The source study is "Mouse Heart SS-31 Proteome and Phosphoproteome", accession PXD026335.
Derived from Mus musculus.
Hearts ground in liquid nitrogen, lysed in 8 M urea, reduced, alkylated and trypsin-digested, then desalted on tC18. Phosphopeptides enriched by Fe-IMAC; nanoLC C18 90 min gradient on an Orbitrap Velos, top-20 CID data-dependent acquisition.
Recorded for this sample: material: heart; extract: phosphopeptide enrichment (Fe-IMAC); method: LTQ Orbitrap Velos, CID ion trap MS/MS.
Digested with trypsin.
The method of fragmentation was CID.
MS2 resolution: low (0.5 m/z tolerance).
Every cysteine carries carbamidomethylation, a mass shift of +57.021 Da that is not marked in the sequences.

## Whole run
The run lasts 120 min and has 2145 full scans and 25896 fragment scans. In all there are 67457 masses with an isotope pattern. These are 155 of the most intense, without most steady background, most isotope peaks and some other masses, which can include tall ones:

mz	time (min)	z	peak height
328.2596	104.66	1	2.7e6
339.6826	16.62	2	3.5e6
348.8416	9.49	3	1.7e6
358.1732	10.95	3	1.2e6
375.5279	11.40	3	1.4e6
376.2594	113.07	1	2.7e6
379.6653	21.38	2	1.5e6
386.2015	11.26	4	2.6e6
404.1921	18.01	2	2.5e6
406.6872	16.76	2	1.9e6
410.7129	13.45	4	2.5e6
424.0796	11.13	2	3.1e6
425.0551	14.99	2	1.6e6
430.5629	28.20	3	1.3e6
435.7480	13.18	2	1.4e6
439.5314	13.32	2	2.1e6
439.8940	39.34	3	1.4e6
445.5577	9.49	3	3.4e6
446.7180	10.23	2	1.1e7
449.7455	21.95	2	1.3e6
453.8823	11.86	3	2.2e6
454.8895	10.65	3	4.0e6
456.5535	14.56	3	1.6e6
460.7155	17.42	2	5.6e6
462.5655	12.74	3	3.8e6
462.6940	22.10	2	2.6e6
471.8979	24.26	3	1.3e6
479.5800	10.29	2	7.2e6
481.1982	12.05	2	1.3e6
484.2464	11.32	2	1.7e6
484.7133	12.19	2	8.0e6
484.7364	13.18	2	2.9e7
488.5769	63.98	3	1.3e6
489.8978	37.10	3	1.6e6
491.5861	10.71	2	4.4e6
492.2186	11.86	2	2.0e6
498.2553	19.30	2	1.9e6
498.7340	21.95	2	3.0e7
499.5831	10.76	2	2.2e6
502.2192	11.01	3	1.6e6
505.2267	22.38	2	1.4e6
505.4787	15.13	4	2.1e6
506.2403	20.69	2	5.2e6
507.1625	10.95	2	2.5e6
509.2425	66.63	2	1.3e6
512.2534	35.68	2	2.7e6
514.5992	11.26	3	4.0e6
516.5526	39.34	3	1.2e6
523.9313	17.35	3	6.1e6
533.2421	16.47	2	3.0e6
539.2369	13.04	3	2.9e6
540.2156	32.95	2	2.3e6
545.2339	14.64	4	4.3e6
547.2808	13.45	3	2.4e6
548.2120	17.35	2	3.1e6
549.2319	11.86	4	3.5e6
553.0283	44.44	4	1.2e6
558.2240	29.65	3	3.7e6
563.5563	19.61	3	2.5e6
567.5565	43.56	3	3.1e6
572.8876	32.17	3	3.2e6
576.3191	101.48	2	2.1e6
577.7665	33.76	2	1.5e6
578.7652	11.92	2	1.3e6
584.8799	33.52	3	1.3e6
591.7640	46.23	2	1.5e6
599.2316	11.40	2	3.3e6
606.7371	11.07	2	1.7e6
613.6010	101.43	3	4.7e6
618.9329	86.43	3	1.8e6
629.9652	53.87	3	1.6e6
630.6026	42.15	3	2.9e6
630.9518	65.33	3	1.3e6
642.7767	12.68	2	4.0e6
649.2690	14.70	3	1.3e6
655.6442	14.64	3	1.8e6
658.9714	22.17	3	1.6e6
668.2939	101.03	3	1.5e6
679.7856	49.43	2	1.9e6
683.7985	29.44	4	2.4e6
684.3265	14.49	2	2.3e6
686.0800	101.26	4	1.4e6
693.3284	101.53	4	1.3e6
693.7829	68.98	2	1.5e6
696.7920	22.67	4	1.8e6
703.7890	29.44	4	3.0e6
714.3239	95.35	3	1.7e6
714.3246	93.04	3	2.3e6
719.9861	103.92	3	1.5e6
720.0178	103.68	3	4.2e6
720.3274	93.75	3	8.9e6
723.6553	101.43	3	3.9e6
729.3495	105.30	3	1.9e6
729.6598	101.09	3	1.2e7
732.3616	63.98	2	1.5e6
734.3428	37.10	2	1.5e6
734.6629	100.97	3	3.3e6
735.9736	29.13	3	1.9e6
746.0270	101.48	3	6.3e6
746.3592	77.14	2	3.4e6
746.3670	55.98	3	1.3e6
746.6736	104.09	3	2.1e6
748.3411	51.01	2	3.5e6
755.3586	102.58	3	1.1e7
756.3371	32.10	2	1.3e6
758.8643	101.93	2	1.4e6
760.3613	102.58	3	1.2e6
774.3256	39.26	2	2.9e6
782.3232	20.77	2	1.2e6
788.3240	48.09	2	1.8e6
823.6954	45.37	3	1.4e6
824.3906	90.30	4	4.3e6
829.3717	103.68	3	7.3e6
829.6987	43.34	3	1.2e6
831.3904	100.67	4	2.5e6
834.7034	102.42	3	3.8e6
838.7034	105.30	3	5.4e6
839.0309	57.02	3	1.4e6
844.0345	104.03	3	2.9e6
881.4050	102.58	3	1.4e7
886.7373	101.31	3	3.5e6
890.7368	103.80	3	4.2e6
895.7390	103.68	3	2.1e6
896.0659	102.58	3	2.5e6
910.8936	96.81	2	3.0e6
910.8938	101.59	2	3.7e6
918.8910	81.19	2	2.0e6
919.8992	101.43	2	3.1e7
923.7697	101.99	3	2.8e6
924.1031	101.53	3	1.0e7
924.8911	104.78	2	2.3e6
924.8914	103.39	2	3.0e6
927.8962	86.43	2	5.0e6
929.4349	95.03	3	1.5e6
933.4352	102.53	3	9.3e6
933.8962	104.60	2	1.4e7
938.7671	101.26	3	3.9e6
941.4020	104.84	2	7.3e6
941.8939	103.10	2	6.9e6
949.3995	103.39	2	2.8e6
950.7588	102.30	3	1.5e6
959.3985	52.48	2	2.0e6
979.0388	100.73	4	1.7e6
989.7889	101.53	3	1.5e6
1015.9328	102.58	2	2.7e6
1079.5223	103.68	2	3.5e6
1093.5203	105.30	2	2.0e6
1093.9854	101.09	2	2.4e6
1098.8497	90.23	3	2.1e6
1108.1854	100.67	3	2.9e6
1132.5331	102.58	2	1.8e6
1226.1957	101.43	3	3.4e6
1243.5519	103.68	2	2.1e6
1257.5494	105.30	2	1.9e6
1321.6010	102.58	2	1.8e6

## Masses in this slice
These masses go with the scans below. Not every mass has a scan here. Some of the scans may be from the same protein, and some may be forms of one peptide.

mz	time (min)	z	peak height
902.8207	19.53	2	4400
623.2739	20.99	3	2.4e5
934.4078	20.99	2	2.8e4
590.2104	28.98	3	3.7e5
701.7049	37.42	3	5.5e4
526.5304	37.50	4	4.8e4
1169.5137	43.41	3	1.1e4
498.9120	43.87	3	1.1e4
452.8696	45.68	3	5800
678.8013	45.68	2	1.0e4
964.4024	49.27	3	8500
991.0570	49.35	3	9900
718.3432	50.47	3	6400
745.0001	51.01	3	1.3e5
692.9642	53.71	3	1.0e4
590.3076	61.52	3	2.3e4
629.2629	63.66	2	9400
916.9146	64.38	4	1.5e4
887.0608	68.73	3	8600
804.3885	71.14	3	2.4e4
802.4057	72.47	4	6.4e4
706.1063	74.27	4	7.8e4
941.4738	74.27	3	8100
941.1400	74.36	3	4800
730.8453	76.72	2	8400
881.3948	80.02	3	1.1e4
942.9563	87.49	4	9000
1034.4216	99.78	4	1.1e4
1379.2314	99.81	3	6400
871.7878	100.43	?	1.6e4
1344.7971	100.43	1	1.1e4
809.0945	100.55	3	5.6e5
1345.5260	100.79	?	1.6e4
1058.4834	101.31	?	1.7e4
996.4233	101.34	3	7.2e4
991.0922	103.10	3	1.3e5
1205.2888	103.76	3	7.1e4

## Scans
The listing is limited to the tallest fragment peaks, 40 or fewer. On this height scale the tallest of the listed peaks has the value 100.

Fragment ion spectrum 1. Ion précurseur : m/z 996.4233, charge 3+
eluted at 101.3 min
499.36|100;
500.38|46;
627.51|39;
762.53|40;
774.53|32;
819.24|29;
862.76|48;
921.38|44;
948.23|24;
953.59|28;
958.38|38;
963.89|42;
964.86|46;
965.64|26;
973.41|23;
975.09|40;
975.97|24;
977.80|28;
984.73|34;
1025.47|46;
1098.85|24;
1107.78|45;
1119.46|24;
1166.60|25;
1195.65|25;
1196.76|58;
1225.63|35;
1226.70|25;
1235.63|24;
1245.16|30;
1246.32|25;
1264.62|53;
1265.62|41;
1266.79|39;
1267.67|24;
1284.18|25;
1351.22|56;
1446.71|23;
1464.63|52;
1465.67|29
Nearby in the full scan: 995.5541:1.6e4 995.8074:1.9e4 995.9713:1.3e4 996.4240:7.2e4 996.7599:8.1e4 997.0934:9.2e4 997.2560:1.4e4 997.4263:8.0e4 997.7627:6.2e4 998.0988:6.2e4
Fragment annotation: 499.36 [y5], 627.51 [y6 +Q], 774.53 [y7 +M(+15.99)], 921.38 [y8 +F], 1195.65 [y10 +CN], 762.53 [y14(2+)], 819.24 [y15(2+) +L], 862.76 [y16(2+) +S], 1264.62 [b13], 1464.63 [b15 +SL], 1107.78 [b22(2+)], 1245.16 [b24(2+) +M(+15.99)Q], 1166.60 [b13-H3PO4], 1446.71 [b15-H2O], 963.89 [parent-H3PO4(3+)], 1265.62 [b13 isotope], 1465.67 [b15 isotope]
Peptide: AGGAES(+79.97)GPEEDALSLGAEACNFM(+15.99)QPLGGR [0.90]
Protein: Synaptopodin 2-like protein (Synpo2l, Q8BWB1)

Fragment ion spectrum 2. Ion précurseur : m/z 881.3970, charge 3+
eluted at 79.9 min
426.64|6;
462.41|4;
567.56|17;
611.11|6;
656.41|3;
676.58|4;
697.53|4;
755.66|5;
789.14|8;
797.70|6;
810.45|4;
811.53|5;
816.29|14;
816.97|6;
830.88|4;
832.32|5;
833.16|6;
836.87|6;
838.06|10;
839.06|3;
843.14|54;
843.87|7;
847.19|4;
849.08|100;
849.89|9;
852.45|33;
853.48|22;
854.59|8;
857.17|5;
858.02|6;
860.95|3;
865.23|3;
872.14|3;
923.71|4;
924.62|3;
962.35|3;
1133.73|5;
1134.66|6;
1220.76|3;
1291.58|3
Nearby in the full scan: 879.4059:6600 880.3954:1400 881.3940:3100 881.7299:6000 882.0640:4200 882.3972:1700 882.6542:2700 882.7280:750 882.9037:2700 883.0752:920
Fragment annotation: 656.41 [y5], 852.45 [y7 +PV], 923.71 [y8 +A], 462.41 [y8(2+)], 1133.73 [y10 +PL], 567.56 [y10(2+)], 1220.76 [y11 +S], 676.58 [y12(2+) +M], 797.70 [y14(2+) +LE], 962.35 [b8], 1291.58 [b11 +SLE], 697.53 [b7-H3PO4], 811.53 [b15-H3PO4(2+)], 847.19 [b16-H3PO4(2+)], 849.08 [parent-H3PO4(3+)], 853.48 [y7 isotope]
Peptide: GVDTVS(+79.97)RS(+79.97)SLEMSPLAPVTNHER [0.20] or GVDTVS(+79.97)RSS(+79.97)LEMSPLAPVTNHER [0.15] or GVDT(+79.97)VSRS(+79.97)SLEMSPLAPVTNHER [0.15] or GVDT(+79.97)VSRSS(+79.97)LEMSPLAPVTNHER [0.15]
The peaks do not settle the modification site.
Protein: Sodium channel protein type 5 subunit alpha (Scn5a, Q9JJV9), if the peptide is right

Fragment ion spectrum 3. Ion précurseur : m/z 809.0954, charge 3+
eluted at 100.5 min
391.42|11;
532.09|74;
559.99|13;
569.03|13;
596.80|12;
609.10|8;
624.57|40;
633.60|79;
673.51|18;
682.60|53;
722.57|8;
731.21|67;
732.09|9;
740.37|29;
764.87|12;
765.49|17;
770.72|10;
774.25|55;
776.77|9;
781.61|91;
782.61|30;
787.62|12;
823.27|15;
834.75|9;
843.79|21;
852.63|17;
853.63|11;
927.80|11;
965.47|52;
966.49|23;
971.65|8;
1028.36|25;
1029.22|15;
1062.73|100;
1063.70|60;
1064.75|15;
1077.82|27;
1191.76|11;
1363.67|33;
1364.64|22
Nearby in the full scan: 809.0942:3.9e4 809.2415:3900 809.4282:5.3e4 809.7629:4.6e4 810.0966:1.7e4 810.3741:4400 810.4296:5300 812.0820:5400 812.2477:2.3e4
Fragment annotation: 781.61 [y7], 852.63 [y8 +A], 1062.73 [y10 +PL], 1191.76 [y11 +E], 596.80 [y11(2+)], 843.79 [y16(2+)], 927.80 [y18(2+) +PA], 740.37 [b6], 965.47 [b8 +PQ], 1363.67 [b12], 787.62 [b14(2+) +PL], 823.27 [b15(2+) +A], 971.65 [b18(2+) +PTV], 1028.36 [b19(2+) +L], 1077.82 [b20(2+) +V], 569.03 [b11-H3PO4(2+)], 633.60 [b12-H3PO4(2+)], 774.25 [b15-H3PO4(2+)], 391.42 [y7(2+) or b3], 532.09 [b9(2+) or y10(2+)], 673.51 [b12-H2O(2+) or y13-H2O(2+)], 682.60 [y13(2+) or b12(2+)], 731.21 [y14(2+) or b13(2+)], 776.77 [parent-H3PO4(3+)], 782.61 [y7 isotope], 853.63 [y8 isotope], 966.49 [b8 isotope], 1063.70 [y10 isotope], 1364.64 [b12 isotope]
Peptide: RFST(+79.97)PAPQPTAEPLAPTVLVPR [0.45] or RFS(+79.97)TPAPQPTAEPLAPTVLVPR [0.40] or RFSTPAPQPT(+79.97)AEPLAPTVLVPR [0.15]
The peaks do not settle the modification site.
Protein: Synaptopodin 2-like protein (Synpo2l, Q8BWB1)

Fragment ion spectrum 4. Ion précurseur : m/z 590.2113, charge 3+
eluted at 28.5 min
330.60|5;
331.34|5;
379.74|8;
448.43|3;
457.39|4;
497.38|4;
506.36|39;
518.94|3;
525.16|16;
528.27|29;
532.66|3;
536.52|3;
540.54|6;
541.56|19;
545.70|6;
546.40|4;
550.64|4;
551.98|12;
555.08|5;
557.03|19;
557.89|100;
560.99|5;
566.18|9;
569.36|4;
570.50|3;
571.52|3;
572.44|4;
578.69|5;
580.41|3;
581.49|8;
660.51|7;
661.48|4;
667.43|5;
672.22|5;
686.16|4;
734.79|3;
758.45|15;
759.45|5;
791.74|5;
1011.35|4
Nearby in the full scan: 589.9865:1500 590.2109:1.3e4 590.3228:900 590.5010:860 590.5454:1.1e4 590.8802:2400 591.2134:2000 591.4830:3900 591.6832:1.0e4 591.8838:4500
Fragment annotation: 758.45 [y6], 734.79 [y12(2+)], 1011.35 [b8], 457.39 [b8-H3PO4(2+)], 667.43 [b12-H3PO4(2+)], 506.36 [b8(2+) or y4-H3PO4], 557.89 [parent-H3PO4(3+)], 759.45 [y6 isotope]
Peptide: YHGHS(+79.97)M(+15.99)SDPGVS(+79.97)YR [0.65] or YHGHSM(+15.99)S(+79.97)DPGVS(+79.97)YR [0.25]
The peaks do not settle the modification site.
Protein: Pyruvate dehydrogenase E1 component subunit alpha, somatic form, mitochondrial (Pdha1, P35486)

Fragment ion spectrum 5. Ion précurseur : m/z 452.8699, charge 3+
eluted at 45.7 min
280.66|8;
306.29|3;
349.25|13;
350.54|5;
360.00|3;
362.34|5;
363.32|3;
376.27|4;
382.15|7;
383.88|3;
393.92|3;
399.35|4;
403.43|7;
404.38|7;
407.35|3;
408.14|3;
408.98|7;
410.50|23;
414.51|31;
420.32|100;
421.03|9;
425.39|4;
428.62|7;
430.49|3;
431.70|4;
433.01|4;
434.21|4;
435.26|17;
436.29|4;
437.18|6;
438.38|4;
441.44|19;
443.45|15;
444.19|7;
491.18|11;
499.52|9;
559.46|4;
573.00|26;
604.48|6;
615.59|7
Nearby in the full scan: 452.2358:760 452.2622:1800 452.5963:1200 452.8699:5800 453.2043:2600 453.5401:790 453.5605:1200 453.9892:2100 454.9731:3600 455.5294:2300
Fragment annotation: 349.25 [y3 +SSR], 559.46 [y5 +PL], 421.03 [y7(2+) +DS(+79.97)], 573.00 [y9(2+) +FR], 414.51 [y10(3+) +P], 399.35 [b7-H3PO4(2+)], 499.52 [y8(2+) or b9-H3PO4(2+)], 420.32 [parent-H3PO4(3+)]
Peptide: DPFRDS(+79.97)PLSSR [0.95]
Protein: Heat shock protein beta-8 (Hspb8, Q9JK92)

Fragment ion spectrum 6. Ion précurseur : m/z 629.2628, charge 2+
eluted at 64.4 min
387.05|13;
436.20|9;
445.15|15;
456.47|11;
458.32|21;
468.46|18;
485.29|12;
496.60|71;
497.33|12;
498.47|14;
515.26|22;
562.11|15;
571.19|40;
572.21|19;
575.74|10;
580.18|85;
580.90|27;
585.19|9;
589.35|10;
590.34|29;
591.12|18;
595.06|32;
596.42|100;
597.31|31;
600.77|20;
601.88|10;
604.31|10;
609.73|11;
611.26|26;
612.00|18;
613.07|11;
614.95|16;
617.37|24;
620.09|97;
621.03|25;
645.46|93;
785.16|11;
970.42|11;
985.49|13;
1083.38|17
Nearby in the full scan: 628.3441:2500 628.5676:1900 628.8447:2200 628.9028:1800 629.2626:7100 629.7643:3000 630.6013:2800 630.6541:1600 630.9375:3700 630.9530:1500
Fragment annotation: no assignments
Peptide: no confident match

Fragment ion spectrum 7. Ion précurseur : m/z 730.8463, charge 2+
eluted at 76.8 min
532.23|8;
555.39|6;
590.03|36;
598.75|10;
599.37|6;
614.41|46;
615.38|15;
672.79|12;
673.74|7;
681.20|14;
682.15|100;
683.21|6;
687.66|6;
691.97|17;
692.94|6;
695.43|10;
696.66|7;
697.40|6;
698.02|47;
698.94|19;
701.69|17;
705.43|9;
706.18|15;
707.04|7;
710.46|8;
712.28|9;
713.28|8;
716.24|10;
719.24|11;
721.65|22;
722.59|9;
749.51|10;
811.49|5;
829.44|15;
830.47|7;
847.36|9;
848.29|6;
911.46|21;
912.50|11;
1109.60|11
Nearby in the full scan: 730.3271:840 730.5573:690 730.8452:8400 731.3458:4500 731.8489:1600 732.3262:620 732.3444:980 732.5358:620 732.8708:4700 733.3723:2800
Fragment annotation: 614.41 [y5], 911.46 [y8 +PSL], 1109.60 [y10 +PT], 555.39 [y10(2+)], 598.75 [y11(2+) +S], 847.36 [b8], 710.46 [y6-NH3], 590.03 [y11-H2O(2+)], 532.23 [b5-H2O], 716.24 [b7-H2O], 749.51 [b8-H3PO4], 829.44 [b8-H2O], 682.15 [parent-H3PO4(2+)], 721.65 [parent-H2O(2+)], 615.38 [y5 isotope], 830.47 [b8-H2O isotope], 912.50 [y8 isotope]
Peptide: S(+79.97)PSPTPSLPPSWK [0.45] or SPS(+79.97)PTPSLPPSWK [0.45]
The peaks do not settle the modification site.
Protein: Synaptopodin 2-like protein (Synpo2l, Q8BWB1)

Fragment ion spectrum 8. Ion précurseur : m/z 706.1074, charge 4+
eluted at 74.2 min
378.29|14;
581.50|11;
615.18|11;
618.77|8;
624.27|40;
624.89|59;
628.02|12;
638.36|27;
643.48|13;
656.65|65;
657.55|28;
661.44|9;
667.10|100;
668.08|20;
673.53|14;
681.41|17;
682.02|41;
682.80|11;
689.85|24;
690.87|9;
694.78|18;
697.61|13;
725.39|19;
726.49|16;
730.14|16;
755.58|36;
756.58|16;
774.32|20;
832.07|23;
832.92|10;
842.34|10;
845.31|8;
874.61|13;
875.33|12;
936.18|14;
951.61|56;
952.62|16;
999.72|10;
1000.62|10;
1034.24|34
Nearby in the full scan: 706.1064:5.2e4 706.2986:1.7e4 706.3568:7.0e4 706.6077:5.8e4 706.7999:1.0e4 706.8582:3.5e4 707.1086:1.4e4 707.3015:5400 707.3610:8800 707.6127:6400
Fragment annotation: 755.58 [y7], 378.29 [y7(2+)], 951.61 [y9 +PV], 845.31 [y15(2+)], 999.72 [y18(2+) +PPD], 667.10 [y18(3+)], 832.07 [y22(3+)], 643.48 [b6], 936.18 [b16(2+)], 1034.24 [b18(2+) +PV], 1000.62 [b9-H2O], 624.27 [b17-H3PO4(3+) or b16(3+)], 673.53 [y12(2+) or b12-H2O(2+)], 730.14 [y13(2+) or b13-H2O(2+)], 682.02 [parent-H3PO4(4+)], 756.58 [y7 isotope], 952.62 [y9 isotope]
Peptide: AEKGEKT(+79.97)PPDTELHQEPVPADLVLK [0.85] or AEKGEKTPPDT(+79.97)ELHQEPVPADLVLK [0.05]
The peaks do not settle the modification site.
Protein: FYVE and coiled-coil domain-containing protein 1 (Fyco1, Q8VDC1)

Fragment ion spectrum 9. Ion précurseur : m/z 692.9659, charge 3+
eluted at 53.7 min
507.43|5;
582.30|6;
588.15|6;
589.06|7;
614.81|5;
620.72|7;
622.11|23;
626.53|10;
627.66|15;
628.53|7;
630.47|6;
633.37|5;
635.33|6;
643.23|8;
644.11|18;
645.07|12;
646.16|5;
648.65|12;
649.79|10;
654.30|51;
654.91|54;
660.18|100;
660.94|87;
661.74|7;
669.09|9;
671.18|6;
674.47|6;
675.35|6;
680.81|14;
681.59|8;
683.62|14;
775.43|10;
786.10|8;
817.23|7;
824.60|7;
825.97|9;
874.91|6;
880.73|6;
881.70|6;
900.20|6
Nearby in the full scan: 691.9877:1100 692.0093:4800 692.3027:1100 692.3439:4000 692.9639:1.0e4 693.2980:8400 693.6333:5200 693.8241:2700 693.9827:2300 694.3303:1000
Fragment annotation: 874.91 [y15(2+)], 626.53 [y16(3+) +Q], 775.43 [y14-H3PO4(2+)], 825.97 [y15-H3PO4(2+)], 627.66 [y11(2+) or y12-H3PO4(2+)], 660.18 [parent-H3PO4(3+)]
Peptide: ISQTS(+79.97)QVSIDAAHGYS(+79.97)PR [0.30] or ISQTSQVS(+79.97)IDAAHGYS(+79.97)PR [0.15] or ISQT(+79.97)SQVSIDAAHGYS(+79.97)PR [0.05] or IS(+79.97)QTSQVSIDAAHGYS(+79.97)PR [0.05]
The peaks do not settle the modification site.
Protein: Ryanodine receptor 2 (Ryr2, E9Q401), if the peptide is right

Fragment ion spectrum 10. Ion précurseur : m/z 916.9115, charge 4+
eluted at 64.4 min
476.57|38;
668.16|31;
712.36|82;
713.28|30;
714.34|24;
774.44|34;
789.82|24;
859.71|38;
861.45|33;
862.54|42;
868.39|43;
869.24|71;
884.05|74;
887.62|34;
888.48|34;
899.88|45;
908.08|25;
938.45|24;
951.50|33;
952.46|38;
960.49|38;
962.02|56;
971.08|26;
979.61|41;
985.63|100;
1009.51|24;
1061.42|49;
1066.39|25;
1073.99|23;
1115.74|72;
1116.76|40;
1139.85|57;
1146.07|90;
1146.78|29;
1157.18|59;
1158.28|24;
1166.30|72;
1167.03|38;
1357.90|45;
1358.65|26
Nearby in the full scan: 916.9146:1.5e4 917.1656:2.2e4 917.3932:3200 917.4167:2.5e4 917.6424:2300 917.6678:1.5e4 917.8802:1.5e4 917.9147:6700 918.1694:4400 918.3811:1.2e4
Fragment annotation: 712.36 [y5], 951.50 [y8 +PAA], 985.63 [b9], 1115.74 [b21(2+)], 1166.30 [b22(2+) +T], 1357.90 [b27(2+)], 1066.39 [b21-H3PO4(2+)], 713.28 [y5 isotope]
Peptide: KLQLGTSQEGQGQTGS(+79.97)HGELLTPTAGGPAAGCCCR [0.40] or KLQLGTSQEGQGQT(+79.97)GSHGELLTPTAGGPAAGCCCR [0.20] or KLQLGTS(+79.97)QEGQGQTGSHGELLTPTAGGPAAGCCCR [0.15] or KLQLGTSQEGQGQTGSHGELLT(+79.97)PTAGGPAAGCCCR [0.10]
The peaks do not settle the modification site.
Protein: Calcium/calmodulin-dependent protein kinase type 1 (Camk1, Q91YS8), if the peptide is right

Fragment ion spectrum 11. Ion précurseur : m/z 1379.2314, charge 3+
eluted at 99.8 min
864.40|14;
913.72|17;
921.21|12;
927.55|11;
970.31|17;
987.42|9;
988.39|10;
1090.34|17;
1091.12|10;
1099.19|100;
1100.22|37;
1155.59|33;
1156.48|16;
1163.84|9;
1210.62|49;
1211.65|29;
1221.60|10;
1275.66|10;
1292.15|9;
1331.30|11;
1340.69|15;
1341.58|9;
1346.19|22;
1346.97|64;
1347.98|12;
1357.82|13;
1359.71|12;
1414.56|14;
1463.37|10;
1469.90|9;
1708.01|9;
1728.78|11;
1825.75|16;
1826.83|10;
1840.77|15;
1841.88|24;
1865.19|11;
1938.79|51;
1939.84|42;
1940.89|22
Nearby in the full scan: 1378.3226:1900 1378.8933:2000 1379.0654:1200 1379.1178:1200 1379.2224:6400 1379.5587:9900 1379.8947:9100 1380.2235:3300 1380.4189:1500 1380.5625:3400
Fragment annotation: 927.55 [y7], 1210.62 [y10 +PAD], 1841.88 [y15], 1099.19 [y18(2+) +PEE], 1155.59 [y19(2+) +I], 1825.75 [b14], 913.72 [b14(2+)], 1938.79 [b15 +I], 1463.37 [b23(2+)], 1357.82 [y22-H2O(2+)], 1840.77 [b15-H3PO4], 1346.19 [parent-H3PO4(3+)], 1211.65 [y10 isotope], 1826.83 [b14 isotope], 1939.84 [b15 isotope]
Peptide: YTHGRAS(+79.97)EEYECYVIPEEEDEEEPADVFCITCK as its M+1 isotope [0.35] or YT(+79.97)HGRASEEYECYVIPEEEDEEEPADVFCITCK as its M+1 isotope [0.20]
The peaks do not settle the modification site.
Protein: Fibronectin type III and SPRY domain-containing protein 2 (Fsd2, Q8BZ52), if the peptide is right

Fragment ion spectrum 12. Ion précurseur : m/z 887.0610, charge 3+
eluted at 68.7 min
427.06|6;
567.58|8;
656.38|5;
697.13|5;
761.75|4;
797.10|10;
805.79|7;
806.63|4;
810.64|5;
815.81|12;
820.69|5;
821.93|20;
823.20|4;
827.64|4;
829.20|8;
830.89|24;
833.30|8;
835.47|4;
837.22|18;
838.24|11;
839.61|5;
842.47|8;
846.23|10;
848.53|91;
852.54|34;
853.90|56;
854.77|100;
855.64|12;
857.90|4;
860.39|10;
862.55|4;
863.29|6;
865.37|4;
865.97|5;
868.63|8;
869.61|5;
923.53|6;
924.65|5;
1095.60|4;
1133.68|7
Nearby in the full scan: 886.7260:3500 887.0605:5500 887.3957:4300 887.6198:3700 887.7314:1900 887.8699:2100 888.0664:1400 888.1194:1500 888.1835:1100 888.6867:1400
Fragment annotation: 656.38 [y5], 852.54 [y7 +PV], 923.53 [y8 +A], 1133.68 [y10 +PL], 868.63 [b15(2+)], 865.37 [b8-NH3], 853.90 [parent-H3PO4(3+)], 924.65 [y8 isotope]
Peptide: GVDT(+79.97)VSRSSLEM(+15.99)S(+79.97)PLAPVTNHER as its M+1 isotope [0.15] or GVDTVS(+79.97)RSSLEM(+15.99)S(+79.97)PLAPVTNHER as its M+1 isotope [0.15] or GVDTVSRS(+79.97)SLEM(+15.99)S(+79.97)PLAPVTNHER as its M+1 isotope [0.10] or GVDTVSRSS(+79.97)LEM(+15.99)S(+79.97)PLAPVTNHER as its M+1 isotope [0.10]
The peaks do not settle the modification site.
Protein: Sodium channel protein type 5 subunit alpha (Scn5a, Q9JJV9), if the peptide is right

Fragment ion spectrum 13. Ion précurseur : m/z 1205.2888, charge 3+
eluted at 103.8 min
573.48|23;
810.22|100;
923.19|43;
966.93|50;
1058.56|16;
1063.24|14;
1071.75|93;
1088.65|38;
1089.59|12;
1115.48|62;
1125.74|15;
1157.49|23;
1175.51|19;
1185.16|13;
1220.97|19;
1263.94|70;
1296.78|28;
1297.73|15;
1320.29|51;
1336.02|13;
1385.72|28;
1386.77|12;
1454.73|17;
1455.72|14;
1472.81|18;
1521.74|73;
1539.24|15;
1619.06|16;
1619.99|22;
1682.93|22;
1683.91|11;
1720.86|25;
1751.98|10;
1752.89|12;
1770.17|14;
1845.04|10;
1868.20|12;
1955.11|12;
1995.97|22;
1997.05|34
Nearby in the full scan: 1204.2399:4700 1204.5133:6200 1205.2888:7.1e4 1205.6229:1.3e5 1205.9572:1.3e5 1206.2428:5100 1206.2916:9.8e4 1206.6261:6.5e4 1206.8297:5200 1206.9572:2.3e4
Fragment annotation: 573.48 [y5], 1296.78 [y12], 1619.06 [y16], 810.22 [y16(2+)], 1845.04 [y18 +PE], 923.19 [y18(2+)], 966.93 [y19(2+) +S], 1071.75 [y21(2+) +PL], 1115.48 [y22(2+) +S], 1263.94 [y25(2+) +SPL], 1320.29 [y26(2+) +L], 1088.65 [b10], 1175.51 [b11 +S], 1385.72 [b13 +PL], 1472.81 [b14 +S], 1682.93 [b16 +PL], 1770.17 [b17 +S], 1995.97 [b19 +PE], 1720.86 [b34(2+)], 1157.49 [b11-H2O], 1454.73 [b14-H2O], 1751.98 [b17-H2O], 1752.89 [b17-NH3], 1521.74 [y15 or b30(2+)], 1089.59 [b10 isotope], 1297.73 [y12 isotope], 1386.77 [b13 isotope], 1455.72 [b14-H2O isotope], 1683.91 [b16 isotope], 1997.05 [b19 isotope]
Peptide: SPS(+79.97)PGELQVLSPLSPLSPEPPGAPVSQALQPTSLR [0.70] or S(+79.97)PSPGELQVLSPLSPLSPEPPGAPVSQALQPTSLR [0.20]
The peaks do not settle the modification site.
Protein: Synaptopodin 2-like protein (Synpo2l, Q8BWB1)

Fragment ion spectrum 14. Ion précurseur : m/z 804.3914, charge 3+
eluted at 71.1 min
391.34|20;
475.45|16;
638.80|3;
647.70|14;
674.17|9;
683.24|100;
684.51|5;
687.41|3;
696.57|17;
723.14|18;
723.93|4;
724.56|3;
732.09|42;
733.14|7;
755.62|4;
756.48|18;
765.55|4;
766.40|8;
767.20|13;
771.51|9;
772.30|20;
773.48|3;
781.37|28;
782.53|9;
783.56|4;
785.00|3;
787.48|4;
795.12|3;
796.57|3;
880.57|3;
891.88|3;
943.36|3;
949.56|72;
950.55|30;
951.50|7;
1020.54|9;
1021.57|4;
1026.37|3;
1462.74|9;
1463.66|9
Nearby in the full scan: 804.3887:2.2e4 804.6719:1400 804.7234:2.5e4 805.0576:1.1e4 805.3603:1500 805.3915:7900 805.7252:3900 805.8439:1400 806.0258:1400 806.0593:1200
Fragment annotation: 684.51 [y6], 391.34 [y7(2+) +P], 949.56 [y9 +PA], 1020.54 [y10 +A], 766.40 [y16(2+)], 880.57 [b8], 696.57 [b14(2+)], 1462.74 [b15 +A], 732.09 [b15(2+)], 647.70 [b14-H3PO4(2+)], 687.41 [b14-H2O(2+)], 683.24 [b15-H3PO4(2+)], 771.51 [b16-H2O(2+)], 767.20 [b17-H3PO4(2+)], 475.45 [y9(2+) or b9-H2O(2+)], 723.14 [y15(2+) or b15-H2O(2+)], 781.37 [y7 or a7], 950.55 [y9 isotope], 1021.57 [y10 isotope], 1463.66 [b15 isotope]
Peptide: RGS(+79.97)FPLAASGPAQAAPAPPPEDAR [0.85]
Protein: Polyisoprenoid diphosphate/phosphate phosphohydrolase PLPP6 (Plpp6, Q9D4F2)

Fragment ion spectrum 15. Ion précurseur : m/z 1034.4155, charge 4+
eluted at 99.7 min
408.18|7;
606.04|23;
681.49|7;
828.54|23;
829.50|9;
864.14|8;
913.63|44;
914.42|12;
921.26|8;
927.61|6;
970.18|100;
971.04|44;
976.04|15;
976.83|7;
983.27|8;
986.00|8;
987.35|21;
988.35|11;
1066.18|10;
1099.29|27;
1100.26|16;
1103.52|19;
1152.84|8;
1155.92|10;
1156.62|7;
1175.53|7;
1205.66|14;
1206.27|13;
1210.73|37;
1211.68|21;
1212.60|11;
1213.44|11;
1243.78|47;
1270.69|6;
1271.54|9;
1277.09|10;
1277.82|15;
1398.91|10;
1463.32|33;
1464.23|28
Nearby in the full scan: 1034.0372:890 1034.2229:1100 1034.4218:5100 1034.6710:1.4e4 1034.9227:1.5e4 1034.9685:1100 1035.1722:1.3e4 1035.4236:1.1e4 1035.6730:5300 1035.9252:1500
Fragment annotation: 408.18 [y3 +TCK], 681.49 [y5 +CI], 828.54 [y6 +F], 927.61 [y7 +V], 1210.73 [y10 +PAD], 606.04 [y10(2+)], 921.26 [y15(2+)], 986.00 [y16(2+) +E], 1099.29 [y18(2+) +PE], 1155.92 [y19(2+) +I], 864.14 [b13(2+)], 913.63 [b14(2+) +V], 970.18 [b15(2+) +I], 1398.91 [b22(2+)], 1463.32 [b23(2+) +E], 976.04 [b23(3+)], 1103.52 [b27(3+)], 1277.09 [b31(3+)], 1277.82 [y21-H2O(2+)], 829.50 [y6 isotope], 1211.68 [y10 isotope]
Peptide: Y(+79.97)THGRASEEYECYVIPEEEDEEEPADVFCITCK [0.30] or YTHGRASEEY(+79.97)ECYVIPEEEDEEEPADVFCITCK [0.25] or YTHGRASEEYECY(+79.97)VIPEEEDEEEPADVFCITCK [0.15] or YTHGRAS(+79.97)EEYECYVIPEEEDEEEPADVFCITCK [0.15]
The peaks do not settle the modification site.
Protein: Fibronectin type III and SPRY domain-containing protein 2 (Fsd2, Q8BZ52)

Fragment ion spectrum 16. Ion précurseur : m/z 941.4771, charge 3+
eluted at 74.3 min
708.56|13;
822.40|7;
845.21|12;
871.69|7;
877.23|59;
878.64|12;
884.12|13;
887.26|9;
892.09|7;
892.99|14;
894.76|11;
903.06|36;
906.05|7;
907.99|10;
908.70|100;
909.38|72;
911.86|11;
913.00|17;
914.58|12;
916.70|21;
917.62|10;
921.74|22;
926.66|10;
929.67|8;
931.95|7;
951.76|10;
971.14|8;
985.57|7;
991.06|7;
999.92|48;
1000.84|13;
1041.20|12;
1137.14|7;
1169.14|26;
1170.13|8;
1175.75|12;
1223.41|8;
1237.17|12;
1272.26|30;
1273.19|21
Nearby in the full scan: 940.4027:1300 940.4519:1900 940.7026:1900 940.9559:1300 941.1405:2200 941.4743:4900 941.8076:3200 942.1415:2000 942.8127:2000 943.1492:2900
Fragment annotation: 951.76 [y9], 845.21 [y15(2+)], 999.92 [y18(2+) +PPD], 871.69 [b15(2+)], 1175.75 [b21(2+)], 1041.20 [y19-H3PO4(2+)], 887.26 [b16-H3PO4(2+)], 908.70 [parent-H3PO4(3+)]
Peptide: AEKGEKT(+79.97)PPDTELHQEPVPADLVLK as its M+1 isotope [0.45]
Protein: FYVE and coiled-coil domain-containing protein 1 (Fyco1, Q8VDC1), if the peptide is right

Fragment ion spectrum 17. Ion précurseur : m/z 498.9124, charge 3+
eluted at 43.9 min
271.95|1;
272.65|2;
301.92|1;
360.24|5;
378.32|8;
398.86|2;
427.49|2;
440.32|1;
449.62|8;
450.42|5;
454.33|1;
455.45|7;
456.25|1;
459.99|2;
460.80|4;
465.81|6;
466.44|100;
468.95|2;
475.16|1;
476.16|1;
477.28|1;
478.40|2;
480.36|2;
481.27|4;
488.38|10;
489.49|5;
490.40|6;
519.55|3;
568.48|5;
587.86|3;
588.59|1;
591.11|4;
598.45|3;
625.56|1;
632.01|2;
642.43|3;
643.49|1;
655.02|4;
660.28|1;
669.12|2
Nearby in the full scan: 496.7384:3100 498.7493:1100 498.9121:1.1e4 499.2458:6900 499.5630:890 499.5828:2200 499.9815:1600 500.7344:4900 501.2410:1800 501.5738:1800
Fragment annotation: 360.24 [y3 +GQR], 488.38 [y4 +Q], 378.32 [y7(2+) +PGL], 468.95 [y8(2+) +T(+79.97)], 568.48 [b10(2+)], 642.43 [b6-H3PO4], 455.45 [b9-H3PO4(2+)], 519.55 [b10-H3PO4(2+)], 466.44 [parent-H3PO4(3+)], 489.49 [y4 isotope], 643.49 [b6-H3PO4 isotope]
Peptide: SARPFT(+79.97)PGLQGQR [0.95]
Protein: Synaptopodin 2-like protein (Synpo2l, Q8BWB1)

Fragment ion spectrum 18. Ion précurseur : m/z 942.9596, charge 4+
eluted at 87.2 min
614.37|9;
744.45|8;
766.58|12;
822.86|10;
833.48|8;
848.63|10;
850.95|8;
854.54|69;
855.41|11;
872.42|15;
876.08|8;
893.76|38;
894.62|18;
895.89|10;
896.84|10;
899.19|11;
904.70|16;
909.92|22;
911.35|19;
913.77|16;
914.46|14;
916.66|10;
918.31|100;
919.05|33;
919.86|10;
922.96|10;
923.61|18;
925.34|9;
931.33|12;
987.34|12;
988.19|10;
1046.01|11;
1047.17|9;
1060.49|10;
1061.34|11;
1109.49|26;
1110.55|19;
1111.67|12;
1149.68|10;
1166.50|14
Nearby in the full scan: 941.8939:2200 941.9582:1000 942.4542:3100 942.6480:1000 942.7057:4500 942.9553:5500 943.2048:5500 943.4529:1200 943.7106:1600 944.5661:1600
Fragment annotation: 614.37 [y5], 911.35 [y8 +PSL], 1109.49 [y10 +PT], 1060.49 [y18(2+)], 833.48 [b7], 919.05 [b25(3+)], 987.34 [b19(2+) or b9-H2O], 918.31 [parent-H3PO4(4+)], 1110.55 [y10 isotope]
Peptide: ADRYVVEATSGSSLNPGLRPRS(+79.97)PS(+79.97)PTPSLPPSWK as its M+2 isotope [0.25] or ADRYVVEATSGSSLNPGLRPRSPS(+79.97)PT(+79.97)PSLPPSWK as its M+2 isotope [0.10] or ADRYVVEATSGSSLNPGLRPRS(+79.97)PSPT(+79.97)PSLPPSWK as its M+2 isotope [0.10]
The peaks do not settle the modification site.
Protein: Synaptopodin 2-like protein (Synpo2l, Q8BWB1), if the peptide is right

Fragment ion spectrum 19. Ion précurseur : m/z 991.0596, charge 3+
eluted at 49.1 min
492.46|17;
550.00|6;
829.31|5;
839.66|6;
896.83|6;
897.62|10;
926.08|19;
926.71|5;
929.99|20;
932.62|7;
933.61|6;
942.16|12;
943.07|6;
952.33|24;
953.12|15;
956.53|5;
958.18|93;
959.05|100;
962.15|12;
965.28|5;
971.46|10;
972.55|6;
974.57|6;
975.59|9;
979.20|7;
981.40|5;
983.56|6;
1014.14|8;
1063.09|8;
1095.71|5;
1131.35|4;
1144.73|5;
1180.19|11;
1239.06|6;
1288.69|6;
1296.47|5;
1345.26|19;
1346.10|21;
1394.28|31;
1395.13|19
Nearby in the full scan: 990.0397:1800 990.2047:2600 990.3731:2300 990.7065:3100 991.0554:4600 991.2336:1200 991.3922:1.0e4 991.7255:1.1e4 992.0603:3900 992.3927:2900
Fragment annotation: 983.56 [y9], 492.46 [y9(2+)], 550.00 [y10(2+) +D], 981.40 [y17(2+)], 1144.73 [y19(2+) +YY], 1180.19 [y20(2+) +A], 897.62 [y23(3+) +DSE], 1394.28 [y24(2+) +P], 929.99 [y24(3+)], 962.15 [y25(3+) +P], 839.66 [y15-H3PO4(2+)], 932.62 [y17-H3PO4(2+)], 1095.71 [y19-H3PO4(2+)], 1239.06 [y22-H3PO4(2+)], 1296.47 [y23-H3PO4(2+)], 974.57 [b18-H3PO4(2+)], 1014.14 [y18-H3PO4(2+) or b18-H2O(2+)], 1345.26 [y24-H3PO4(2+) or y23(2+)], 958.18 [parent-H3PO4(3+)]
Peptide: SPPDSEAYYGET(+79.97)DS(+79.97)DVDGPATQEKPR [0.90]
Protein: Synaptopodin 2-like protein (Synpo2l, Q8BWB1)

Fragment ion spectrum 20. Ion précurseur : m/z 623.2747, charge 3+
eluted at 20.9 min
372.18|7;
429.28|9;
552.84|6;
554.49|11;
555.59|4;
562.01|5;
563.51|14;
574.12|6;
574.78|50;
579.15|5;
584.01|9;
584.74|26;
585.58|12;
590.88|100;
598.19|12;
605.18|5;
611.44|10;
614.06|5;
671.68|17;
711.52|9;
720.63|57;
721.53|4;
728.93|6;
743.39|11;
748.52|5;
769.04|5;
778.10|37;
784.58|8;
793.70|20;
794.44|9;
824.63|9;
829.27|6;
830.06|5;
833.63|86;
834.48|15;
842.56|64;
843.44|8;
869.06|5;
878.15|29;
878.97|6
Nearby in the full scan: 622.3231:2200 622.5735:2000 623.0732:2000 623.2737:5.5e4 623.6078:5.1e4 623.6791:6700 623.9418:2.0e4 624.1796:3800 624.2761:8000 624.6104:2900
Fragment annotation: 743.39 [y7], 372.18 [y7(2+)], 720.63 [y14(2+)], 778.10 [y15(2+) +D], 842.56 [y16(2+) +E], 878.15 [y17(2+) +A], 429.28 [b4], 563.51 [b11(2+)], 711.52 [y14-H2O(2+)], 728.93 [y15-H3PO4(2+)], 793.70 [y16-H3PO4(2+)], 554.49 [b11-H2O(2+)], 671.68 [y13(2+) or y14-H3PO4(2+)], 590.88 [parent-H3PO4(3+)]
Peptide: IAEDPSRDGPSPTS(+79.97)GSSK [0.25] or IAEDPSRDGPSPTSGSS(+79.97)K [0.25] or IAEDPSRDGPSPTSGS(+79.97)SK [0.25] or IAEDPSRDGPS(+79.97)PTSGSSK [0.10]
The peaks do not settle the modification site.
Protein: Ryanodine receptor 2 (Ryr2, E9Q401)

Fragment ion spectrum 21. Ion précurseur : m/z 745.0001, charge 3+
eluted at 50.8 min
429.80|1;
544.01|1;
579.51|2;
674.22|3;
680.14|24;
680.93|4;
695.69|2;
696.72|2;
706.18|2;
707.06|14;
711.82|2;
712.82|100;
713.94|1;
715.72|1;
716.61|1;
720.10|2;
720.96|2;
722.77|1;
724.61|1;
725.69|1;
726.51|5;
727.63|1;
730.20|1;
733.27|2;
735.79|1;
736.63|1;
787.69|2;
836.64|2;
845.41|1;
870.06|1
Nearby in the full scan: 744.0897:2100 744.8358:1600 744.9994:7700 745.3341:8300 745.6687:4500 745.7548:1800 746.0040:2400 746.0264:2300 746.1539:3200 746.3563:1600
Fragment annotation: 712.82 [parent-H3PO4(3+)]
Peptide: RIS(+79.97)QTSQVS(+79.97)IDAAHGYSPR [0.20] or RIS(+79.97)QTS(+79.97)QVSIDAAHGYSPR [0.15] or RISQTS(+79.97)QVS(+79.97)IDAAHGYSPR [0.15] or RISQT(+79.97)SQVS(+79.97)IDAAHGYSPR [0.05]
The peaks do not settle the modification site.
Protein: Ryanodine receptor 2 (Ryr2, E9Q401), if the peptide is right

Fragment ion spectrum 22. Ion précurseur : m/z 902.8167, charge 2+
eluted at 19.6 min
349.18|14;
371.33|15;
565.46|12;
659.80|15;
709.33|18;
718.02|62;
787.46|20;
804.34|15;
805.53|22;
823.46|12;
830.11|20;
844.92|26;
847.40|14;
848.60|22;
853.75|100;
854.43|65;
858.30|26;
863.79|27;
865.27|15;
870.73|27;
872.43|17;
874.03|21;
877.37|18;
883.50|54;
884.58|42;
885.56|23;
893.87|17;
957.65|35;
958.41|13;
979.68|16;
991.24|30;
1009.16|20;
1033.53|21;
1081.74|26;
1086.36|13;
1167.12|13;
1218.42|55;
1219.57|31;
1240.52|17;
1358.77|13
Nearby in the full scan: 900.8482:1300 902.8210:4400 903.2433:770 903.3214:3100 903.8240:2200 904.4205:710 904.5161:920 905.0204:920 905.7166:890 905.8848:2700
Fragment annotation: 349.18 [y3 +SSR], 565.46 [y5 +SE], 1218.42 [y10], 718.02 [y12(2+) +SE], 371.33 [b3 +(-17.03)-QCV], 1240.52 [b10], 877.37 [y8-H3PO4], 1086.36 [y9-NH3], 830.11 [b7 or y7-NH3], 847.40 [y7 or y14(2+)], 853.75 [parent-H3PO4(2+)], 893.87 [parent-H2O(2+)], 1219.57 [y10 isotope]
Peptide: (-17.03)-QCVSEDQQS(+79.97)DSESSR [0.75] or (-17.03)-QCVSEDQQSDS(+79.97)ESSR [0.10]
The peaks do not settle the modification site.
Protein: T-complex protein 11-like protein 2 (Tcp11l2, Q8K1H7)

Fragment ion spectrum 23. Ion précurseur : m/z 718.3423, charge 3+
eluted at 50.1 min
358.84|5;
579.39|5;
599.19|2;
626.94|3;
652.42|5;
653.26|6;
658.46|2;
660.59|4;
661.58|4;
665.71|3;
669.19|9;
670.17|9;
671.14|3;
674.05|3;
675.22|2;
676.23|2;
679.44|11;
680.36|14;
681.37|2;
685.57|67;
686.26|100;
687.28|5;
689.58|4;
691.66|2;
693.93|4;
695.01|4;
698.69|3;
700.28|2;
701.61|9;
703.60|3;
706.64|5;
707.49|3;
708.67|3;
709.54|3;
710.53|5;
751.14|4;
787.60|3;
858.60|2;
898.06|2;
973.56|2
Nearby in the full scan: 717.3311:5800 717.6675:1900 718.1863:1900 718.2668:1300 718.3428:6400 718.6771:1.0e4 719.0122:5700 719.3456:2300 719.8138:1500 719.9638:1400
Fragment annotation: 579.39 [y5], 858.60 [y8 +AAH], 973.56 [y9 +D], 670.17 [b13-H3PO4(2+)], 685.57 [parent-H3PO4(3+)]
Peptide: RISQTSQVS(+79.97)IDAAHGYSPR [0.55] or RISQTS(+79.97)QVSIDAAHGYSPR [0.15] or RIS(+79.97)QTSQVSIDAAHGYSPR [0.10] or RISQT(+79.97)SQVSIDAAHGYSPR [0.05]
The peaks do not settle the modification site.
Protein: Ryanodine receptor 2 (Ryr2, E9Q401)

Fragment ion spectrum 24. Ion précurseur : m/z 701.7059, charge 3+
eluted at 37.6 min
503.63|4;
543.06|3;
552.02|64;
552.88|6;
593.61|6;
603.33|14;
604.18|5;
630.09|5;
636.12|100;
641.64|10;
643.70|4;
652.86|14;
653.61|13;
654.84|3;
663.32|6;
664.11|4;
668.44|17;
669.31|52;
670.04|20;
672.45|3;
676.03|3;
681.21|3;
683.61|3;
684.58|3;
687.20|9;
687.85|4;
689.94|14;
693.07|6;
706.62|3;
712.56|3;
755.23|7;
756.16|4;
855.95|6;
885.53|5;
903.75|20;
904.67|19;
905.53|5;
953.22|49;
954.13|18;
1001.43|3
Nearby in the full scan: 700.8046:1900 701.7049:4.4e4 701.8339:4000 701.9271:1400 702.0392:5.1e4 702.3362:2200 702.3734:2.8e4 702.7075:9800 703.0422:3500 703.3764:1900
Fragment annotation: 712.56 [y7], 552.02 [y11(2+)], 953.22 [y18(2+)], 636.12 [y18(3+)], 1001.43 [b9], 603.33 [y17(3+) or y18-H3PO4(3+)], 669.31 [parent-H3PO4(3+)]
Peptide: TPPPTTPKT(+79.97)PPPVAPKPGSR [0.55] or TPPPTT(+79.97)PKTPPPVAPKPGSR [0.35] or TPPPTTPKTPPPVAPKPGS(+79.97)R [0.05]
The peaks do not settle the modification site.
Protein: Synaptopodin 2-like protein (Synpo2l, Q8BWB1)

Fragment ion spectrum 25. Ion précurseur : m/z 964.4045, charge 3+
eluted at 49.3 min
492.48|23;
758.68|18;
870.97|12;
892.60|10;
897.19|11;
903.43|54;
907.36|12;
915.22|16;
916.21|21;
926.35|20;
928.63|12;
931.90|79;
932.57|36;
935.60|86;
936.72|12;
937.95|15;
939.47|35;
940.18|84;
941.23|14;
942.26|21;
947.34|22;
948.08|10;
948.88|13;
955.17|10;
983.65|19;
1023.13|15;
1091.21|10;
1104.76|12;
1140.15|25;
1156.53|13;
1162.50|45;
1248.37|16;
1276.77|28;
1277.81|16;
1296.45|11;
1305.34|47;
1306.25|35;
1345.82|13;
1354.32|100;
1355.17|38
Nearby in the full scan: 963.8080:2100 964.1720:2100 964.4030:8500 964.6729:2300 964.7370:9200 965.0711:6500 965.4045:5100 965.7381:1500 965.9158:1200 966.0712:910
Compared with scan 19, the neutral mass is about 79.97 Da lighter. Recurring here: that scan's y9(2+). Shifted by that mass, divided by the ion's charge: that scan's y19(2+) to 1104.76, y20(2+) to 1140.15, y23(3+) to 870.97, y24(2+) to 1354.32, y24(3+) to 903.43.
Fragment annotation: 758.68 [y6], 492.48 [y9(2+) +GPA], 1104.76 [y19(2+)], 1140.15 [y20(2+) +A], 1248.37 [y22(2+) +SE], 870.97 [y23(3+) +D], 1354.32 [y24(2+) +P], 903.43 [y24(3+)], 935.60 [y25(3+) +P], 955.17 [b17(2+)], 892.60 [y17-H3PO4(2+)], 1091.21 [y20-H3PO4(2+)], 983.65 [y9 or b18(2+)], 1023.13 [y18(2+) or b19-H2O(2+)], 1305.34 [y24-H3PO4(2+) or y23(2+)], 931.90 [parent-H3PO4(3+)]
Peptide: SPPDSEAYYGETDS(+79.97)DVDGPATQEKPR [0.60] or SPPDSEAYYGET(+79.97)DSDVDGPATQEKPR [0.15] or SPPDSEAYY(+79.97)GETDSDVDGPATQEKPR [0.05]
The peaks do not settle the modification site.
Protein: Synaptopodin 2-like protein (Synpo2l, Q8BWB1)

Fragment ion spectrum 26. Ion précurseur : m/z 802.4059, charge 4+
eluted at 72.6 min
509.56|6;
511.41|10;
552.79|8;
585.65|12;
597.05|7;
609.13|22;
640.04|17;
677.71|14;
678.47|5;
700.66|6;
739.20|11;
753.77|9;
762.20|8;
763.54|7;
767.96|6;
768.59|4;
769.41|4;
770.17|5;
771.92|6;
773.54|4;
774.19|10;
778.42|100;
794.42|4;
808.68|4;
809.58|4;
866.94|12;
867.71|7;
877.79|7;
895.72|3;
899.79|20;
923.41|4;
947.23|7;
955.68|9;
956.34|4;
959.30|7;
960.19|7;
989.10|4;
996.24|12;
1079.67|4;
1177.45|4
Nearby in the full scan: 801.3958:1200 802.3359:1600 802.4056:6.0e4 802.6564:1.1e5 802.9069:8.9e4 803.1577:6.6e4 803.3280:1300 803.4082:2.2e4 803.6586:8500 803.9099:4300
Fragment annotation: 511.41 [y5], 1177.45 [y11], 996.24 [y18(2+)], 609.13 [b12(2+)], 585.65 [b17(3+)], 959.30 [b18(2+) +Y], 677.71 [b19(3+) +L], 899.79 [b25(3+)], 955.68 [b27(3+) +PA], 1079.67 [y11-H3PO4], 597.05 [y12-H3PO4(2+)], 773.54 [b7-H2O], 866.94 [b25-H3PO4(3+)], 640.04 [b18(3+) or y6]
Peptide: RRGPARPSLPGAPPDEVYLSDS(+79.97)PAEPAPVK [0.70] or RRGPARPSLPGAPPDEVYLS(+79.97)DSPAEPAPVK [0.20]
The peaks do not settle the modification site.
Protein: Synaptopodin 2-like protein (Synpo2l, Q8BWB1)

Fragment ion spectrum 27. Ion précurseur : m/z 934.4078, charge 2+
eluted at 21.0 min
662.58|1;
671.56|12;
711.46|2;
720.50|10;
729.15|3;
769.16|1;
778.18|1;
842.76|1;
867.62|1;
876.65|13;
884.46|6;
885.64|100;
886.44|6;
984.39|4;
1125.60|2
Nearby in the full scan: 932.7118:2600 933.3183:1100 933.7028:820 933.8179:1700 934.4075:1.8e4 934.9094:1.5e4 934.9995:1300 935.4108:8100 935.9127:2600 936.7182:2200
Fragment annotation: 984.39 [y10], 720.50 [y14(2+)], 884.46 [b8], 1125.60 [b11 +GPS], 729.15 [y15-H3PO4(2+)], 671.56 [y14-H3PO4(2+) or y13(2+)], 885.64 [parent-H3PO4(2+)]
Peptide: IAEDPSRDGPSPTS(+79.97)GSSK [0.25] or IAEDPSRDGPSPTSGSS(+79.97)K [0.20] or IAEDPSRDGPSPTSGS(+79.97)SK [0.20] or IAEDPSRDGPS(+79.97)PTSGSSK [0.15]
The peaks do not settle the modification site.
Protein: Ryanodine receptor 2 (Ryr2, E9Q401), if the peptide is right

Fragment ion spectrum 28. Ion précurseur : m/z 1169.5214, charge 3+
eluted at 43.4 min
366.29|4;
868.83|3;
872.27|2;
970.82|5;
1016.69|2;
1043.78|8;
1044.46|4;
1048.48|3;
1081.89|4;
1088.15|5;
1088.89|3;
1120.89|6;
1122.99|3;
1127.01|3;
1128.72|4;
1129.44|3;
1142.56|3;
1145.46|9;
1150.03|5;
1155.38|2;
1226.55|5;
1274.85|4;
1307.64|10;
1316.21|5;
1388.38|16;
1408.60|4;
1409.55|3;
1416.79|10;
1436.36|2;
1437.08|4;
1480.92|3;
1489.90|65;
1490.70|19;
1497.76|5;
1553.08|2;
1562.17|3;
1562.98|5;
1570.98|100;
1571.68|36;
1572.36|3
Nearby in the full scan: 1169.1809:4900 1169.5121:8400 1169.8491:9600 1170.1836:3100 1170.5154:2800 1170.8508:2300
Fragment annotation: no assignments
Peptide: none found

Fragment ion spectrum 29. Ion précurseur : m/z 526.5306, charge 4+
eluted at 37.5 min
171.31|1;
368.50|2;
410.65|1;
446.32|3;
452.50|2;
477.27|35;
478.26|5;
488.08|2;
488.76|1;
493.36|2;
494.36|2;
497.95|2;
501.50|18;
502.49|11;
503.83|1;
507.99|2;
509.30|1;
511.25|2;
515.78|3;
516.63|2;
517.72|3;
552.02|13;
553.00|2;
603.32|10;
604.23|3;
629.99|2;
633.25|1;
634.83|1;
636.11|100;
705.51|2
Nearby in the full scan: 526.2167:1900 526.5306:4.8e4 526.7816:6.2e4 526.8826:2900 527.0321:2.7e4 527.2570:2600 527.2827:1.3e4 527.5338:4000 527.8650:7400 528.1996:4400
Fragment annotation: 552.02 [y11(2+)], 636.11 [y18(3+)], 501.50 [b9(2+)], 603.32 [y17(3+) or y18-H3PO4(3+)]
Peptide: TPPPTTPKT(+79.97)PPPVAPKPGSR [0.20] or TPPPTT(+79.97)PKTPPPVAPKPGSR [0.20] or TPPPTTPKTPPPVAPKPGS(+79.97)R [0.20] or T(+79.97)PPPTTPKTPPPVAPKPGSR [0.10]
The peaks do not settle the modification site.
Protein: Synaptopodin 2-like protein (Synpo2l, Q8BWB1), if the peptide is right

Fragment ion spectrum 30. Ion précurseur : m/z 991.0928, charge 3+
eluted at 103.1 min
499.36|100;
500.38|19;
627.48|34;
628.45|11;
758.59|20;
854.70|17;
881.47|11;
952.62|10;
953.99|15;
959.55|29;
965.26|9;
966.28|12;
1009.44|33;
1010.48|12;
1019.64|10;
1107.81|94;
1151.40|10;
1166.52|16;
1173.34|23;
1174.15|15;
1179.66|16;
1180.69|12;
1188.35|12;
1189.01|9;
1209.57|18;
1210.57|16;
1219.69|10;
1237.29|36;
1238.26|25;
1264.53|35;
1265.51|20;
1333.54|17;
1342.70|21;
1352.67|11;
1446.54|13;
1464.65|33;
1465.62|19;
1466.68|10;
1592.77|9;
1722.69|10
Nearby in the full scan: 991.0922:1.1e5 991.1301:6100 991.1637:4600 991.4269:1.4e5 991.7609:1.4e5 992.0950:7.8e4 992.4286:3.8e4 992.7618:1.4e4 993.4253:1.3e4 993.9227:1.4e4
Compared with scan 1, the neutral mass is about 15.99 Da lighter. Recurring here: that scan's b13, b15, b22(2+), y5 and y6. Shifted by that mass, divided by the ion's charge: scan 1's b24(2+) to 1237.29, y7 to 758.59, y10 to 1179.66, y16(2+) to 854.70.
Fragment annotation: 499.36 [y5], 627.48 [y6 +Q], 758.59 [y7 +M], 1019.64 [y9 +NF], 1179.66 [y10 +C], 854.70 [y16(2+)], 965.26 [b10], 1151.40 [b12 +DA], 1264.53 [b13 +L], 1464.65 [b15 +SL], 1592.77 [b17 +GA], 1107.81 [b22(2+)], 1237.29 [b24(2+) +MQ], 1166.52 [b13-H3PO4], 1188.35 [b24-H3PO4(2+)], 1173.34 [b23(2+) or y22-NH3(2+)], 500.38 [y5 isotope], 628.45 [y6 isotope], 1180.69 [y10 isotope], 1265.51 [b13 isotope], 1465.62 [b15 isotope]
Peptide: AGGAES(+79.97)GPEEDALSLGAEACNFMQPLGGR [0.90]
Protein: Synaptopodin 2-like protein (Synpo2l, Q8BWB1)

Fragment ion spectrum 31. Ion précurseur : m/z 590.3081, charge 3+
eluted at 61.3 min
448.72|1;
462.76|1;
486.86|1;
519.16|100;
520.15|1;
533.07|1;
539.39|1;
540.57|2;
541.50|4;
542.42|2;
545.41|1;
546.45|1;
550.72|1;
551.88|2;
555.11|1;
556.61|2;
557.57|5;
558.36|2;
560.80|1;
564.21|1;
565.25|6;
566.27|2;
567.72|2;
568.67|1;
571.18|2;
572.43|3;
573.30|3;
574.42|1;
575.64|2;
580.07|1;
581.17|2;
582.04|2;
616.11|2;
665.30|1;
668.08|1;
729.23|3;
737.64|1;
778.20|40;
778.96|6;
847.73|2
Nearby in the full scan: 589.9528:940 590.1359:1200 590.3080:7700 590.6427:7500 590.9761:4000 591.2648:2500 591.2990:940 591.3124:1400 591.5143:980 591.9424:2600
Fragment annotation: 778.20 [y14(2+)], 519.16 [y14(3+)]
Peptide: TLPQVS(+79.97)PKTPPPMAPK [0.25] or TLPQVSPKT(+79.97)PPPMAPK [0.25]
The peaks do not settle the modification site.
Protein: Synaptopodin 2-like protein (Synpo2l, Q8BWB1), if the peptide is right

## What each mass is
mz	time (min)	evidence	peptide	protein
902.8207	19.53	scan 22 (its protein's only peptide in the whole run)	(-17.03)-QCVSEDQQS(+79.97)DSESSR (site uncertain)	Tcp11l2 (rests on one peptide)
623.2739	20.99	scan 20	IAEDPSRDGPSPTS(+79.97)GSSK (site uncertain)	Ryr2
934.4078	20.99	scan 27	IAEDPSRDGPSPTS(+79.97)GSSK (only a guess)	Ryr2, if the peptide is right
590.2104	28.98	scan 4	YHGHS(+79.97)M(+15.99)SDPGVS(+79.97)YR (site uncertain)	Pdha1
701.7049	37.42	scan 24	TPPPTTPKT(+79.97)PPPVAPKPGSR (site uncertain)	Synpo2l
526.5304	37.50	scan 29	TPPPTTPKT(+79.97)PPPVAPKPGSR (only a guess)	Synpo2l, if the peptide is right
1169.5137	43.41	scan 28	unknown	-
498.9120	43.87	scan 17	SARPFT(+79.97)PGLQGQR	Synpo2l
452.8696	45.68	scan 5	DPFRDS(+79.97)PLSSR	Hspb8
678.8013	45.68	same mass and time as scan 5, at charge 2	DPFRDS(+79.97)PLSSR	Hspb8
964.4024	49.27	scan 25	SPPDSEAYYGETDS(+79.97)DVDGPATQEKPR (site uncertain)	Synpo2l
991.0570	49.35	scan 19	SPPDSEAYYGET(+79.97)DS(+79.97)DVDGPATQEKPR	Synpo2l
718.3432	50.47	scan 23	RISQTSQVS(+79.97)IDAAHGYSPR (site uncertain)	Ryr2
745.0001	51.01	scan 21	RIS(+79.97)QTSQVS(+79.97)IDAAHGYSPR (only a guess)	Ryr2, if the peptide is right
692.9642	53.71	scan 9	ISQTS(+79.97)QVSIDAAHGYS(+79.97)PR (only a guess)	Ryr2, if the peptide is right
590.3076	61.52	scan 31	TLPQVS(+79.97)PKTPPPMAPK (only a guess)	Synpo2l, if the peptide is right
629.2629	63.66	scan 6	unknown	-
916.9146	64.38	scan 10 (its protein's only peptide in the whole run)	KLQLGTSQEGQGQTGS(+79.97)HGELLTPTAGGPAAGCCCR (only a guess)	Camk1, if the peptide is right (rests on one peptide)
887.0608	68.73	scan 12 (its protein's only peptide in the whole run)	GVDT(+79.97)VSRSSLEM(+15.99)S(+79.97)PLAPVTNHER as its M+1 isotope (only a guess)	Scn5a, if the peptide is right (rests on one peptide)
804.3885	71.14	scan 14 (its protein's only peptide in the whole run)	RGS(+79.97)FPLAASGPAQAAPAPPPEDAR	Plpp6 (rests on one peptide)
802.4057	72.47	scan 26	RRGPARPSLPGAPPDEVYLSDS(+79.97)PAEPAPVK (site uncertain)	Synpo2l
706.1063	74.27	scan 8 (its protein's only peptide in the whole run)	AEKGEKT(+79.97)PPDTELHQEPVPADLVLK (site uncertain)	Fyco1 (rests on one peptide)
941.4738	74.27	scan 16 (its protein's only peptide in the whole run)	AEKGEKT(+79.97)PPDTELHQEPVPADLVLK as its M+1 isotope (only a guess)	Fyco1, if the peptide is right (rests on one peptide)
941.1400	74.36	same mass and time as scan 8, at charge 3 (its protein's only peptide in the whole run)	AEKGEKT(+79.97)PPDTELHQEPVPADLVLK (site uncertain)	Fyco1 (rests on one peptide)
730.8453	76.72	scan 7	S(+79.97)PSPTPSLPPSWK (site uncertain)	Synpo2l
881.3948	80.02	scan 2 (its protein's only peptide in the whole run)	GVDTVS(+79.97)RS(+79.97)SLEMSPLAPVTNHER (only a guess)	Scn5a, if the peptide is right (rests on one peptide)
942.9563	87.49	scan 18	ADRYVVEATSGSSLNPGLRPRS(+79.97)PS(+79.97)PTPSLPPSWK as its M+2 isotope (only a guess)	Synpo2l, if the peptide is right
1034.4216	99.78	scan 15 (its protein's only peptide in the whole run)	Y(+79.97)THGRASEEYECYVIPEEEDEEEPADVFCITCK (site uncertain)	Fsd2 (rests on one peptide)
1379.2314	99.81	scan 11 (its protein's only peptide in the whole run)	YTHGRAS(+79.97)EEYECYVIPEEEDEEEPADVFCITCK as its M+1 isotope (only a guess)	Fsd2, if the peptide is right (rests on one peptide)
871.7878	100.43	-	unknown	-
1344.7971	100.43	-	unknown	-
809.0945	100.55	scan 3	RFST(+79.97)PAPQPTAEPLAPTVLVPR (site uncertain)	Synpo2l
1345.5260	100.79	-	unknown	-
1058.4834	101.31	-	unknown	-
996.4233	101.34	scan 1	AGGAES(+79.97)GPEEDALSLGAEACNFM(+15.99)QPLGGR	Synpo2l
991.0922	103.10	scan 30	AGGAES(+79.97)GPEEDALSLGAEACNFMQPLGGR	Synpo2l
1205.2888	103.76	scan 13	SPS(+79.97)PGELQVLSPLSPLSPEPPGAPVSQALQPTSLR (site uncertain)	Synpo2l

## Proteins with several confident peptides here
- Scans 1, 3, 7, 13, 17, 19, 24, 25, 26 and 30: 8 peptides of Synaptopodin 2-like protein (Synpo2l, Q8BWB1). These scans cover residues 92-152, 156-185, 464-476, 662-690, 710-729, 787-799 and 888-909 of its 975 residues. Scans 18, 29 and 31 may belong here too.
- Scans 20 and 23: 2 peptides of Ryanodine receptor 2 (Ryr2, E9Q401). These scans cover residues 2352-2369 and 2805-2823 of its 4966 residues. Scans 9, 21 and 27 may belong here too.